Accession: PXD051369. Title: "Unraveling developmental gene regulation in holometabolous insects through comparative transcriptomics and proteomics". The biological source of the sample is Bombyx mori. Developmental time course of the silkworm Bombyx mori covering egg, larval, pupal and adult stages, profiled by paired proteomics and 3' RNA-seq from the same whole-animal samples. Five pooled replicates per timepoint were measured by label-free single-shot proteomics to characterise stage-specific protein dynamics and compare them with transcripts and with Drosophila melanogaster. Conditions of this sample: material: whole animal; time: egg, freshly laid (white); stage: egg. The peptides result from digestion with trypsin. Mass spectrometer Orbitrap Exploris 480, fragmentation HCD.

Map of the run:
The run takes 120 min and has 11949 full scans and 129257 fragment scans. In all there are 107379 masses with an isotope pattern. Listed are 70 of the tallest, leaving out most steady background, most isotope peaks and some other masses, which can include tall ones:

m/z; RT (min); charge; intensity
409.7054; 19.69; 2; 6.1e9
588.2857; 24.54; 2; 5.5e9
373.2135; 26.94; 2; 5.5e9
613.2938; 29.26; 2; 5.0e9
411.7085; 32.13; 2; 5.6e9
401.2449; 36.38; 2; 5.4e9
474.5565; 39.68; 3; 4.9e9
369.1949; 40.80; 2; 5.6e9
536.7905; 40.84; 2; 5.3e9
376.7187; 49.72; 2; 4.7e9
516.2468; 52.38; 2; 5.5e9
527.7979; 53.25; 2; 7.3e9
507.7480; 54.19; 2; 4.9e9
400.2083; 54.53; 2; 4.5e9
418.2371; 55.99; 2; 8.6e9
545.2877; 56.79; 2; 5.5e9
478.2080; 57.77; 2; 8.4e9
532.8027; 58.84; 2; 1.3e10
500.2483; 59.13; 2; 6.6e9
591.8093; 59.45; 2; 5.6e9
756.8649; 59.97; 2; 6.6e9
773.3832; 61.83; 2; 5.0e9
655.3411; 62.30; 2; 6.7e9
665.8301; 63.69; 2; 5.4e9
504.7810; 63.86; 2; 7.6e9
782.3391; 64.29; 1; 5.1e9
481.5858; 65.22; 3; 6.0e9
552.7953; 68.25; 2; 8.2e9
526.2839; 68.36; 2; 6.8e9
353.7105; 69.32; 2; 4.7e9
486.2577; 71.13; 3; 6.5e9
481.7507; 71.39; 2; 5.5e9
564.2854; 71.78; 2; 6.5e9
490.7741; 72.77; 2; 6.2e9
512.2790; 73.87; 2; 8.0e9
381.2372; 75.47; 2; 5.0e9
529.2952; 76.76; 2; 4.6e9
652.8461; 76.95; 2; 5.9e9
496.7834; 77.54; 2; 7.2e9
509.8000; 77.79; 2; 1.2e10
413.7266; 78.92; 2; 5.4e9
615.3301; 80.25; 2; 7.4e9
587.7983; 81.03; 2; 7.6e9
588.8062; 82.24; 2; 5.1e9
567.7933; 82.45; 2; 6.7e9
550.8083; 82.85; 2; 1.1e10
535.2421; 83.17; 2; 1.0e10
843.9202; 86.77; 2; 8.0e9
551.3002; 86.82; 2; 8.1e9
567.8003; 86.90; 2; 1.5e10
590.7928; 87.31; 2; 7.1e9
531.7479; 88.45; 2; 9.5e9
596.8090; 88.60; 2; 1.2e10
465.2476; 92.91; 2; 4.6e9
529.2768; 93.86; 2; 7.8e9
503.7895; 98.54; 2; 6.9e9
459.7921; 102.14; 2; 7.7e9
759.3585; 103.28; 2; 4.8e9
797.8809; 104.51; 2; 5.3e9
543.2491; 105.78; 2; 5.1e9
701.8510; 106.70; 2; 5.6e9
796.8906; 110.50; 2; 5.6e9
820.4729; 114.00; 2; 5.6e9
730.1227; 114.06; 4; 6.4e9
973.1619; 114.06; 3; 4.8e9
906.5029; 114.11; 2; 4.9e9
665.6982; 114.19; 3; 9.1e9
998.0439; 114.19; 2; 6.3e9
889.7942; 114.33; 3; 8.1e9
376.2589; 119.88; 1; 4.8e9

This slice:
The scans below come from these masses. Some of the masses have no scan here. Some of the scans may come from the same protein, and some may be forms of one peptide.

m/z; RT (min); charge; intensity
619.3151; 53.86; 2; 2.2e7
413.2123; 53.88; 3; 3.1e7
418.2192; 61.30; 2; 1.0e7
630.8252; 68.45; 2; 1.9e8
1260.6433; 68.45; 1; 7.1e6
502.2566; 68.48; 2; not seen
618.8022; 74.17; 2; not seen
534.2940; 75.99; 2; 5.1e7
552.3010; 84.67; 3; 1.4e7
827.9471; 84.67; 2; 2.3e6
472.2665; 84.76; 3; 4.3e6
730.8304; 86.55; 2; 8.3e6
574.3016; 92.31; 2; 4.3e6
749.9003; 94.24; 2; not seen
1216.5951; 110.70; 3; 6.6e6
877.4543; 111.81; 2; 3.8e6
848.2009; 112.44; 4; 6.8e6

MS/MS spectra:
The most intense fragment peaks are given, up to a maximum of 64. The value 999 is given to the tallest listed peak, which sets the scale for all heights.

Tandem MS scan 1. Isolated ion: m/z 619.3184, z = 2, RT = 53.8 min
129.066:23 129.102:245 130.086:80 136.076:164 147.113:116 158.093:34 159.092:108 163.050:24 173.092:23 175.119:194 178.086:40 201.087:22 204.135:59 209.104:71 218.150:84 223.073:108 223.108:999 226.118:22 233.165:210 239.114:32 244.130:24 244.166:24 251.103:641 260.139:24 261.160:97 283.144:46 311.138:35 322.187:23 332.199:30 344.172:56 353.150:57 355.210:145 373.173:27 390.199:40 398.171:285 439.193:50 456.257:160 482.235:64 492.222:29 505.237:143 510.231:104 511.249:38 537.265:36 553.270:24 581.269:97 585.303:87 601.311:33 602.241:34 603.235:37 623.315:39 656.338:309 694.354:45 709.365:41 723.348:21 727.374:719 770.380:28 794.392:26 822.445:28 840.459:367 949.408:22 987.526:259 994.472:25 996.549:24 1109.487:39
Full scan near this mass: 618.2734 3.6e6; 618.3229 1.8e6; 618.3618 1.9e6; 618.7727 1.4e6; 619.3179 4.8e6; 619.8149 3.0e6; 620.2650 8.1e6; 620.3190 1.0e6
Best candidate: SYFLAAETHAK
Match confidence: 90%
Peak identities: 129.102 = y1-H2O+, 130.086 = y1-NH3+, 136.076 = imm(Y), 147.113 = y1+, 173.092 = AE-CO internal, 201.087 = AE internal, 209.104 = HA internal, 218.150 = y2+, 223.108 = a2+, 233.165 = FL-CO internal, 239.114 = TH internal, 251.103 = b2+, 261.160 = FL internal, 283.144 = YF-CO internal, 311.138 = YF internal, 332.199 = FLA internal, 355.210 = y3+, 373.173 = AAET internal, 398.171 = b3+, 439.193 = AETH internal, 456.257 = y4+, 585.303 = y5+, 656.338 = y6+, 709.365 = y7-H2O+, 727.374 = y7+, 822.445 = y8-H2O+, 840.459 = y8+, 987.526 = y9+
Likely interfering peptide: KDAEAWFNEK (2+), giving 244.130 = b2+, 390.199 = y3+, 537.265 = y4+, 723.348 = y5+, 1109.487 = y9+

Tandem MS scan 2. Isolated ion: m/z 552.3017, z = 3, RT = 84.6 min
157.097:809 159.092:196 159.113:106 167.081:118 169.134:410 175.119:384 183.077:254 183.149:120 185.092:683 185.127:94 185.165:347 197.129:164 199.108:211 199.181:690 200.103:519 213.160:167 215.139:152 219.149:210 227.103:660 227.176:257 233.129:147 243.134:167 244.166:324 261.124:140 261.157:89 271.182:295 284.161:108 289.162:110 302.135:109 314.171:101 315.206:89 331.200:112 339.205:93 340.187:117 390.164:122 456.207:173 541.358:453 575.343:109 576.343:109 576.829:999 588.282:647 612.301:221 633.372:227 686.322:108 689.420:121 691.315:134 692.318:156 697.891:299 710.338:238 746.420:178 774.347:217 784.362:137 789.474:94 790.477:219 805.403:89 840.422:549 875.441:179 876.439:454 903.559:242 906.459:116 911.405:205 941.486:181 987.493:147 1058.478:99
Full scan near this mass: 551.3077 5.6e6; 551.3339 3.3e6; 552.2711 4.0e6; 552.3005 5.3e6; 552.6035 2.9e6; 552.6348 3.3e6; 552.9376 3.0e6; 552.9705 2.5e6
Best candidate: YPEIPLQASDPLRR
Match confidence: 90%
Peak identities: 175.119 = y1+, 233.129 = a2+, 261.124 = b2+, 271.182 = y4++, 339.205 = PLQ internal, 340.187 = PEI internal, 390.164 = b3+, 541.358 = y4+, 576.829 = y10++, 612.301 = PLQASD internal, 633.372 = y11++, 697.891 = y12++, 746.420 = y13++

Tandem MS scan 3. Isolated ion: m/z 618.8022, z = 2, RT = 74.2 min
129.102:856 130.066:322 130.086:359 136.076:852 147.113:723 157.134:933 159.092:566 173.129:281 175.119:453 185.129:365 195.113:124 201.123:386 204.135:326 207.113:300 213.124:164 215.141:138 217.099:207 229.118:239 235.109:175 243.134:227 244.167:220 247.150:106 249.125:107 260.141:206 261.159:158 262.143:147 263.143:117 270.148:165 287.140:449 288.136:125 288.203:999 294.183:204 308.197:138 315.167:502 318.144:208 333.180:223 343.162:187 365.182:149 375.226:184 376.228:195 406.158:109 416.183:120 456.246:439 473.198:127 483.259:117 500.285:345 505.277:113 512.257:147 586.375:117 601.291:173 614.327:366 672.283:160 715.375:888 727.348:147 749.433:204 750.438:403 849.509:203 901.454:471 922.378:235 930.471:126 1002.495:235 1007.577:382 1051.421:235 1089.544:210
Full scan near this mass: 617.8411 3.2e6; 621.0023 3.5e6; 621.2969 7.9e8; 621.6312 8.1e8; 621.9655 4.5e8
Best candidate: FSTWTNPDLR
Match confidence: 99%
Peak identities: 159.092 = imm(W), 175.119 = y1+, 207.113 = a2+, 217.099 = b2-H2O+, 235.109 = b2+, 288.203 = y2+, 318.144 = b3-H2O+, 483.259 = y4-NH3+, 500.285 = y4+, 614.327 = y5+, 715.375 = y6+, 901.454 = y7+, 1002.495 = y8+, 1089.544 = y9+

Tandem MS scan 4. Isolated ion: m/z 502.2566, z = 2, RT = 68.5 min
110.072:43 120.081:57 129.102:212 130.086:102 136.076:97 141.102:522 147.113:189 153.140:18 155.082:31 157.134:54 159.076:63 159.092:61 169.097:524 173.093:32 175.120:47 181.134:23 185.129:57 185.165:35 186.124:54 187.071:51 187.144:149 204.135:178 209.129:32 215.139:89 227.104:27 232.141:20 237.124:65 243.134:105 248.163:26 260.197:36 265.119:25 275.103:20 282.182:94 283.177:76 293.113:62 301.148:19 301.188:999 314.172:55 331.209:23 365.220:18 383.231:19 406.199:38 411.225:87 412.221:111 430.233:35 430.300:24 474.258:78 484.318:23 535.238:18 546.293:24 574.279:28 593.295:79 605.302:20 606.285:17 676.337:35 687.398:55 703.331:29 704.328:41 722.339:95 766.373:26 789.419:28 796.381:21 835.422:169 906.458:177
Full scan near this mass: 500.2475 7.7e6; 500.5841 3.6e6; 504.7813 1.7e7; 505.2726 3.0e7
Best candidate: PALEYEPGK
Match confidence: 99%
Peak identities: 129.102 = y1-H2O+, 130.086 = y1-NH3+, 136.076 = imm(Y), 141.102 = a2+, 147.113 = y1+, 155.082 = PG internal, 157.134 = AL-CO internal, 169.097 = b2+, 185.129 = AL internal, 186.124 = y2-H2O+, 204.135 = y2+, 215.139 = LE-CO internal, 227.104 = EP internal, 243.134 = LE internal, 265.119 = EY-CO internal, 275.103 = EY-H2O internal, 282.182 = b3+, 283.177 = y3-H2O+, 293.113 = EY internal, 301.188 = y3+, 314.172 = ALE internal, 383.231 = a4+, 406.199 = LEY internal, 411.225 = b4+, 412.221 = y4-H2O+, 430.233 = y4+, 535.238 = LEYE internal, 593.295 = y5+, 703.331 = b6+, 704.328 = y6-H2O+, 722.339 = y6+, 835.422 = y7+, 906.458 = y8+

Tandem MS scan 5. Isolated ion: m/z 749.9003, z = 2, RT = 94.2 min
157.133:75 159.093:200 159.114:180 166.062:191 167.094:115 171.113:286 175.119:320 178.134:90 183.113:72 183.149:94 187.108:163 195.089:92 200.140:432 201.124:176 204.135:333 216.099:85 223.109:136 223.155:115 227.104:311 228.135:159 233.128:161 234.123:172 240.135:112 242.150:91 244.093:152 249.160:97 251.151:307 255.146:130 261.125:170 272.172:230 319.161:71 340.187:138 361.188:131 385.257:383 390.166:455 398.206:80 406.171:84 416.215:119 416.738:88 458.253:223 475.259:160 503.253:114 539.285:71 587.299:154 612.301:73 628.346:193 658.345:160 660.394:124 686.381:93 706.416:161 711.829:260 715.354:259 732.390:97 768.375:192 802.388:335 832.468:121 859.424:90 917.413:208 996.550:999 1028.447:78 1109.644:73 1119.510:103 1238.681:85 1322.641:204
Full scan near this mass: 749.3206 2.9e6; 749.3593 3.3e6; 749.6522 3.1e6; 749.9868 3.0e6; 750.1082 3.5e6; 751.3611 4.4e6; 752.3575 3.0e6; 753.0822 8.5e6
Relative to scan 2, the neutral mass is about 156.10 Da lighter. The peaks in common include that scan's b2+, b3+ and y1+. Shifted by that mass: that scan's y4+ to 385.257 (y3+ here).
Best candidate: YPEIPLQASDPLR
Match confidence: 99%
Peak identities: 175.119 = y1+, 233.128 = a2+, 261.125 = b2+, 340.187 = PEI internal, 385.257 = y3+, 390.166 = b3+, 475.259 = a4+, 503.253 = b4+, 612.301 = PLQASD internal, 658.345 = y6+, 996.550 = y9+, 1109.644 = y10+, 1238.681 = y11+

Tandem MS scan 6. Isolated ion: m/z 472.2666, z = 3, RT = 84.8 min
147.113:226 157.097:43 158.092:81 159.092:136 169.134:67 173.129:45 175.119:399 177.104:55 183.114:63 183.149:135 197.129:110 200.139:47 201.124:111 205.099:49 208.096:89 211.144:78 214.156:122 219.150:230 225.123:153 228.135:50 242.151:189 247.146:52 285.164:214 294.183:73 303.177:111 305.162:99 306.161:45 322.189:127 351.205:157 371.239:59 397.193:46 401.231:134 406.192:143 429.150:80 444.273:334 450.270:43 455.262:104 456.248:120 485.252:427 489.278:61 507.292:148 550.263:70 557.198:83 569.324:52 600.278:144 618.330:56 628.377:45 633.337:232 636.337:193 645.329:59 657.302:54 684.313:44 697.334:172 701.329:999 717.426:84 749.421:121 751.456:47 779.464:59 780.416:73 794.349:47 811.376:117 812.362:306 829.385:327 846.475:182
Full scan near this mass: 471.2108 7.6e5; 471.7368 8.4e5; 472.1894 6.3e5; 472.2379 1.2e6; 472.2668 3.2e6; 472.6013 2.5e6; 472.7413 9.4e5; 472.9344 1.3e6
Best candidate: RPFAPPLEGVGFK
Match confidence: 99%
Peak identities: 147.113 = y1+, 285.164 = b5++, 294.183 = y2+, 351.205 = y3+, 401.231 = b3+, 450.270 = y4+, 507.292 = y5+, 569.324 = b5+, 618.330 = y6-H2O+, 636.337 = y6+, 749.421 = y7+, 779.464 = b7+, 846.475 = y8+

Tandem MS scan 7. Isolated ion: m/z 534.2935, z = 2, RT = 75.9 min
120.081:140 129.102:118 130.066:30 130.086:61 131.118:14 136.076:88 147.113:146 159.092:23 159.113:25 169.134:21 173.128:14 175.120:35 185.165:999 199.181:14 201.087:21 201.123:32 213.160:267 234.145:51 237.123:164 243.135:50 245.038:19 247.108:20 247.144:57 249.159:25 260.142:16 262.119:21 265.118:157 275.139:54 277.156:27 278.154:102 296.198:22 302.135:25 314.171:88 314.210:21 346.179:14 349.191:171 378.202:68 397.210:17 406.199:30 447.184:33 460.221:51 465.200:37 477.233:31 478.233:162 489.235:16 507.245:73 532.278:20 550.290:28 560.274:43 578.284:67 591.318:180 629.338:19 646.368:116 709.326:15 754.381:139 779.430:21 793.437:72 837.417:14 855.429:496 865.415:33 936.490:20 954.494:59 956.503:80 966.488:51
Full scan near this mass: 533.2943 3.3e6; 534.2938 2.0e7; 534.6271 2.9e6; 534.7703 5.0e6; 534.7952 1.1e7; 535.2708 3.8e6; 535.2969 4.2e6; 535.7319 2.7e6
Best candidate: LVTYIEAMK
Match confidence: 99%
Peak identities: 129.102 = y1-H2O+, 130.086 = y1-NH3+, 136.076 = imm(Y), 147.113 = y1+, 173.128 = VT-CO internal, 185.165 = a2+, 201.087 = EA internal, 201.123 = VT internal, 213.160 = b2+, 237.123 = TY-CO internal, 243.135 = IE internal, 247.108 = TY-H2O internal, 249.159 = YI-CO internal, 260.142 = y2-H2O+, 265.118 = TY internal, 277.156 = YI internal, 278.154 = y2+, 296.198 = b3-H2O+, 314.171 = IEA internal, 314.210 = b3+, 349.191 = y3+, 378.202 = TYI internal, 406.199 = YIE internal, 460.221 = y4-H2O+, 477.233 = YIEA internal, 478.233 = y4+, 507.245 = TYIE internal, 591.318 = y5+, 754.381 = y6+, 837.417 = y7-H2O+, 855.429 = y7+, 936.490 = y8-H2O+, 954.494 = y8+

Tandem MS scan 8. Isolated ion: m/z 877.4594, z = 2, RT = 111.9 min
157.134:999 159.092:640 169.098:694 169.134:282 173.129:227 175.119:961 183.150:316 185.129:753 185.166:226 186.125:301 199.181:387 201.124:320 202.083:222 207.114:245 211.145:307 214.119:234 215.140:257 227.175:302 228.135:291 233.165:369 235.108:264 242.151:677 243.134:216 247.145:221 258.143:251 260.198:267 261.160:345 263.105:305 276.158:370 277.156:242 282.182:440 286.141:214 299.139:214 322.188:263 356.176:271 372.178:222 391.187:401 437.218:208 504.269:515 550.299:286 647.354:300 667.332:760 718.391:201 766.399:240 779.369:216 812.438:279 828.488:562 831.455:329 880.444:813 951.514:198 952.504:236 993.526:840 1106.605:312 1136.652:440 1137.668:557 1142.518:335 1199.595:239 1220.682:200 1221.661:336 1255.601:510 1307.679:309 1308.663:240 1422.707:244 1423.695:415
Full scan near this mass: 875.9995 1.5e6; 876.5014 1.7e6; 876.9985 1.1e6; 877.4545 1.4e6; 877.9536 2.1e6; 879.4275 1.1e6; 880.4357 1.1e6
Best candidate: ALFDSNIINVYLDEK
Match confidence: 90%
Peak identities: 157.134 = a2+, 185.129 = b2+, 258.143 = y2-H2O+, 276.158 = y2+, 391.187 = y3+, 504.269 = y4+, 667.332 = y5+, 766.399 = y6+, 880.444 = y7+, 993.526 = y8+, 1106.605 = y9+, 1307.679 = y11+, 1422.707 = y12+

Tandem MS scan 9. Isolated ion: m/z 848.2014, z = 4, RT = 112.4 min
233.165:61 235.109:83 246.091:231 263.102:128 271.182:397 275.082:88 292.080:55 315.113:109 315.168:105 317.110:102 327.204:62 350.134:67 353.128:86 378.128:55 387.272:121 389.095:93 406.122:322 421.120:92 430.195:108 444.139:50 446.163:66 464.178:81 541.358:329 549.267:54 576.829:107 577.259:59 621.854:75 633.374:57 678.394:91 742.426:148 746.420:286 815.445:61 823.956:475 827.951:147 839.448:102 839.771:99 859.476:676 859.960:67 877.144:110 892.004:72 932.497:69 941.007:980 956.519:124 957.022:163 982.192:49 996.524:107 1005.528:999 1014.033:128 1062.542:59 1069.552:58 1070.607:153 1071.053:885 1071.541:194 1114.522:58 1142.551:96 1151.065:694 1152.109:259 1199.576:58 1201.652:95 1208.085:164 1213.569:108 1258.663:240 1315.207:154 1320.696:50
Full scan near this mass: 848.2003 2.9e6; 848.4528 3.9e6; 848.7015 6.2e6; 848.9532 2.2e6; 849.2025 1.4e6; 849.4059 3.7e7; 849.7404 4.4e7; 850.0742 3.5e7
Relative to scan 2, this peptide measures about 1734.89 Da heavier. Recurring here: scan 2's y4+, y4++, y10++, y11++ and y13++.
Best candidate: ALFDSNIINVYLDEKYPEIPLQASDPLRR
Match confidence: 90%
Peak identities: 271.182 = y4++, 315.168 = SNI internal, 317.110 = DSN internal, 327.204 = INV internal, 350.134 = FDS internal, 430.195 = DSNI internal, 464.178 = FDSN internal, 541.358 = y4+, 576.829 = y10++, 633.374 = y11++, 746.420 = y13++, 827.951 = y14++, 839.448 = y21+++, 877.144 = y22+++, 892.004 = y15++, 956.519 = y16++, 957.022 = y16++ M+1, 1005.528 = y17-NH3++, 1014.033 = y17++, 1152.109 = y19++, 1201.652 = y20++, 1258.663 = y21++, 1315.207 = y22++

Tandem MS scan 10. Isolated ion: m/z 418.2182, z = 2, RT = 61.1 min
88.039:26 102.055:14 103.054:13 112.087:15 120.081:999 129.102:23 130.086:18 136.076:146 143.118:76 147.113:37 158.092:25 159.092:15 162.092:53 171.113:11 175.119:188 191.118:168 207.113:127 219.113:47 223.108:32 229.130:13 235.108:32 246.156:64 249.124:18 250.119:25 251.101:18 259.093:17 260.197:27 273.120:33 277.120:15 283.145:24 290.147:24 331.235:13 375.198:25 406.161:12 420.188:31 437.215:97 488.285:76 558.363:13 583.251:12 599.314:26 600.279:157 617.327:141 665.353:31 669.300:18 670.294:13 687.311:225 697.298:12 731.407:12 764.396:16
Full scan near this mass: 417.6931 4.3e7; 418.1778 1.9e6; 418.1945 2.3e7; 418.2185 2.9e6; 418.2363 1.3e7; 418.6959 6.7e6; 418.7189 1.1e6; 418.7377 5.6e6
Best candidate: AFELAER
Match confidence: 90%
Other contenders: AFELEAR (prob. 5%)
Peak identities, taking the likeliest candidate: 102.055 = imm(E), 112.087 = imm(R-NH3), 120.081 = imm(F), 158.092 = y1-NH3+, 175.119 = y1+, 191.118 = a2+, 219.113 = b2+, 249.124 = FE-CO internal, 277.120 = FE internal, 375.198 = y3+, 488.285 = y4+, 599.314 = y5-H2O+, 617.327 = y5+, 764.396 = y6+

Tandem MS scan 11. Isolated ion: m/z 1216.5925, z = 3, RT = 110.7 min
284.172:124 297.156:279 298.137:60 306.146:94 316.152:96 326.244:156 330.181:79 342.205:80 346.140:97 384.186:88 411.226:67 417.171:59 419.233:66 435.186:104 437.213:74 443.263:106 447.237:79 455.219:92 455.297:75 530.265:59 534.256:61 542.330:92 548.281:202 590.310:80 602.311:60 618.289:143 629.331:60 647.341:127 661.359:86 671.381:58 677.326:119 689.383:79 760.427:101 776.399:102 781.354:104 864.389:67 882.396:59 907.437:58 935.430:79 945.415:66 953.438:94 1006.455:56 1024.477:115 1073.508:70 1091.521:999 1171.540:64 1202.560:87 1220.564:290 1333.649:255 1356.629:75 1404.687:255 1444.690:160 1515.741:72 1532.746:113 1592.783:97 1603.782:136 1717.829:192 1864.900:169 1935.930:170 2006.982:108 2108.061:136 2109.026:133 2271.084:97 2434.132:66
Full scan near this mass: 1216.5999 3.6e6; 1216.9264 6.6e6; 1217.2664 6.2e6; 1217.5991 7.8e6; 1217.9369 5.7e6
Best candidate: ILVESFAPAQSAYYTAAFNAQALEPSMVETYHK
Match confidence: 99%
Peak identities: 284.172 = y2+, 297.156 = PAQ internal, 306.146 = SFA internal, 316.152 = VES internal, 326.244 = b3+, 342.205 = LVE internal, 384.186 = PAQS internal, 411.226 = ALEP internal, 435.186 = ESFA internal, 447.237 = y3+, 548.281 = y4+, 618.289 = PAQSAY internal, 671.381 = b6-H2O+, 677.326 = y5+, 689.383 = b6+, 760.427 = b7+, 776.399 = y6+, 907.437 = y7+, 1073.508 = y9-H2O+, 1091.521 = y9+, 1202.560 = y10-H2O+, 1220.564 = y10+, 1333.649 = y11+, 1404.687 = y12+, 1444.690 = y26++, 1532.746 = y13+, 1603.782 = y14+, 1717.829 = y15+, 1864.900 = y16+, 1935.930 = y17+, 2006.982 = y18+, 2271.084 = y20+, 2434.132 = y21+

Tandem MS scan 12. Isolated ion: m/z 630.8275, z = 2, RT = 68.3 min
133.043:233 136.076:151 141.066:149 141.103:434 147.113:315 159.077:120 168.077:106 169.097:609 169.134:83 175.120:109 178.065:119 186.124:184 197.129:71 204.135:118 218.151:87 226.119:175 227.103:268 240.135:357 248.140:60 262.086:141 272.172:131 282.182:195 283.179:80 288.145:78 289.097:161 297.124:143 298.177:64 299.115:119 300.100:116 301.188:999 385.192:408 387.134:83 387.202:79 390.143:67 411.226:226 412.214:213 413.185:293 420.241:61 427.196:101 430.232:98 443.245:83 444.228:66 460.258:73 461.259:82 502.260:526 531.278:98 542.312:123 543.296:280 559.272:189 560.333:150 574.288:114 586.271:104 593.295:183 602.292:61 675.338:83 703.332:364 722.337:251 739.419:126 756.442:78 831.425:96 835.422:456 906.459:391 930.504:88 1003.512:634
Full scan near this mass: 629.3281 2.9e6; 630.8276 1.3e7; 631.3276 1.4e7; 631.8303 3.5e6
Relative to scan 4, the neutral mass is about 257.14 Da heavier. Shared peaks include that scan's y1+, y2+, y3+, y4+, y5+, y6+, y7+ and y8+.
Best candidate: GTVPALEYEPGK
Match confidence: 99%
Peak identities: 136.076 = imm(Y), 141.066 = b2-H2O+, 141.103 = PA-CO internal, 147.113 = y1+, 159.077 = b2+, 169.097 = PA internal, 169.134 = VP-CO internal, 186.124 = y2-H2O+, 197.129 = VP internal, 204.135 = y2+, 227.103 = EP internal, 240.135 = b3-H2O+, 282.182 = PAL internal, 283.179 = y3-H2O+, 298.177 = TVP internal, 301.188 = y3+, 411.226 = PALE internal, 430.232 = y4+, 502.260 = y9++, 574.288 = PALEY internal, 593.295 = y5+, 703.332 = PALEYE internal, 722.337 = y6+, 831.425 = b8+, 835.422 = y7+, 906.459 = y8+, 1003.512 = y9+

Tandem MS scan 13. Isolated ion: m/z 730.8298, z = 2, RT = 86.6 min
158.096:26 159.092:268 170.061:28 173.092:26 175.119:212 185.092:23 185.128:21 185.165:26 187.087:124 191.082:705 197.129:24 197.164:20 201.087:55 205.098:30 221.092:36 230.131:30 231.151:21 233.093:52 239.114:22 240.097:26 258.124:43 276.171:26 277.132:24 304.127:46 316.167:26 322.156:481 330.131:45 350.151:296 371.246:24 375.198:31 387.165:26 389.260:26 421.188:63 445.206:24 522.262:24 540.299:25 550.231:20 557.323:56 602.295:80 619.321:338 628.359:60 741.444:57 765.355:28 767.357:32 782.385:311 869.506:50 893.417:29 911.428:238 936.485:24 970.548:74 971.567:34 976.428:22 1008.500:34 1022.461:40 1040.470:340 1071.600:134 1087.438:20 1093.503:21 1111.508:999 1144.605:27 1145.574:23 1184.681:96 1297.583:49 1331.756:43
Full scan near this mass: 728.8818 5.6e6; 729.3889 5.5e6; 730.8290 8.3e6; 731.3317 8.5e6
Best candidate: YWAEEYPFAER
Match confidence: 99%
Peak identities: 159.092 = imm(W), 173.092 = AE-CO internal, 175.119 = y1+, 201.087 = AE internal, 230.131 = WA-CO internal, 258.124 = WA internal, 316.167 = PFA internal, 322.156 = a2+, 330.131 = AEE internal, 350.151 = b2+, 375.198 = y3+, 387.165 = WAE internal, 421.188 = b3+, 445.206 = PFAE internal, 550.231 = b4+, 602.295 = y5-NH3+, 619.321 = y5+, 765.355 = y6-NH3+, 782.385 = y6+, 893.417 = y7-H2O+, 911.428 = y7+, 1022.461 = y8-H2O+, 1040.470 = y8+, 1093.503 = y9-H2O+, 1111.508 = y9+, 1297.583 = y10+

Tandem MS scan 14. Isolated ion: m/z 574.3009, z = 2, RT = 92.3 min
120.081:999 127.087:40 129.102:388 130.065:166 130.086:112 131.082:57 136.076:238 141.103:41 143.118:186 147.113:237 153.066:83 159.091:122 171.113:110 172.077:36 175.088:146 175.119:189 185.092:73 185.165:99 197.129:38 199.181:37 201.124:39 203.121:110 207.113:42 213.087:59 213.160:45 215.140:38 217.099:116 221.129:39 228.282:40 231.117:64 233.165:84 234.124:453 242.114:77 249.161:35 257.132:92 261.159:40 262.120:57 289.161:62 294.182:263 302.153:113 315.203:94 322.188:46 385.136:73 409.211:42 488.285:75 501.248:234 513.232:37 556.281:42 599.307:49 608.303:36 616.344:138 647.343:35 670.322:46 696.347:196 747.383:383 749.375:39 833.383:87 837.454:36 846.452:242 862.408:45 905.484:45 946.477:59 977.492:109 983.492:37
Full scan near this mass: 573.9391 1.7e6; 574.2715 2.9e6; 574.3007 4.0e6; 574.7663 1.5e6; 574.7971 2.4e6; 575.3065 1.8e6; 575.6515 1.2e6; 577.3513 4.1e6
Best candidate: GLMVMQALER
Match confidence: 99%
Peak identities: 143.118 = a2+, 171.113 = b2+, 175.119 = y1+, 302.153 = b3+, 488.285 = y4+, 616.344 = y5+, 747.383 = y6+, 846.452 = y7+, 977.492 = y8+

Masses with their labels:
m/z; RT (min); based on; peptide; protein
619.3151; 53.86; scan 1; SYFLAAETHAK; Glutathione S-transferase omega 1 (Q2F689)
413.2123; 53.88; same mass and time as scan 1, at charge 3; SYFLAAETHAK; Glutathione S-transferase omega 1 (Q2F689)
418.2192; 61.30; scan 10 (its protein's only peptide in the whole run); AFELAER; non-specific serine/threonine protein kinase (A0A8R2MAN8) (rests on one peptide)
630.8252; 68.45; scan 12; GTVPALEYEPGK; Glutathione S-transferase omega 1 (Q2F689)
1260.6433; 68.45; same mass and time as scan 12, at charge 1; GTVPALEYEPGK; Glutathione S-transferase omega 1 (Q2F689)
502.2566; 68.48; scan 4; PALEYEPGK; Glutathione S-transferase omega 1 (Q2F689)
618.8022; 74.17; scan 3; FSTWTNPDLR; JHEH
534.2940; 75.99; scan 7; LVTYIEAMK; Glutathione S-transferase omega 1 (Q2F689)
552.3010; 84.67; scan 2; YPEIPLQASDPLRR; Glutathione S-transferase omega 1 (Q2F689)
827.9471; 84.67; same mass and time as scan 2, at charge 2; YPEIPLQASDPLRR; Glutathione S-transferase omega 1 (Q2F689)
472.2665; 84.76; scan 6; RPFAPPLEGVGFK; JHEH
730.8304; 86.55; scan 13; YWAEEYPFAER; JHEH
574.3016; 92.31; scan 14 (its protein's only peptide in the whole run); GLMVMQALER; Iron-sulfur protein NUBPL (A0A8R1WIB4) (rests on one peptide)
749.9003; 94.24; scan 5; YPEIPLQASDPLR; Glutathione S-transferase omega 1 (Q2F689)
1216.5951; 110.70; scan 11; ILVESFAPAQSAYYTAAFNAQALEPSMVETYHK; Glutathione S-transferase omega 1 (Q2F689)
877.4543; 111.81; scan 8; ALFDSNIINVYLDEK; Glutathione S-transferase omega 1 (Q2F689)
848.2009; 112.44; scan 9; ALFDSNIINVYLDEKYPEIPLQASDPLRR; Glutathione S-transferase omega 1 (Q2F689)

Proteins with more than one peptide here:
- Scans 1, 2, 4, 5, 7, 8, 9, 11 and 12: 9 peptides of Glutathione S-transferase omega 1 (692819, Q2F689). These scans cover residues 65-105, 110-142, 199-207 and 214-224 of its 254 residues.
- Scans 3, 6 and 13: 3 peptides of Juvenile hormone epoxide hydrolase (JHEH, Q6U6J0). These scans cover residues 75-87, 101-111 and 328-337 of its 461 residues.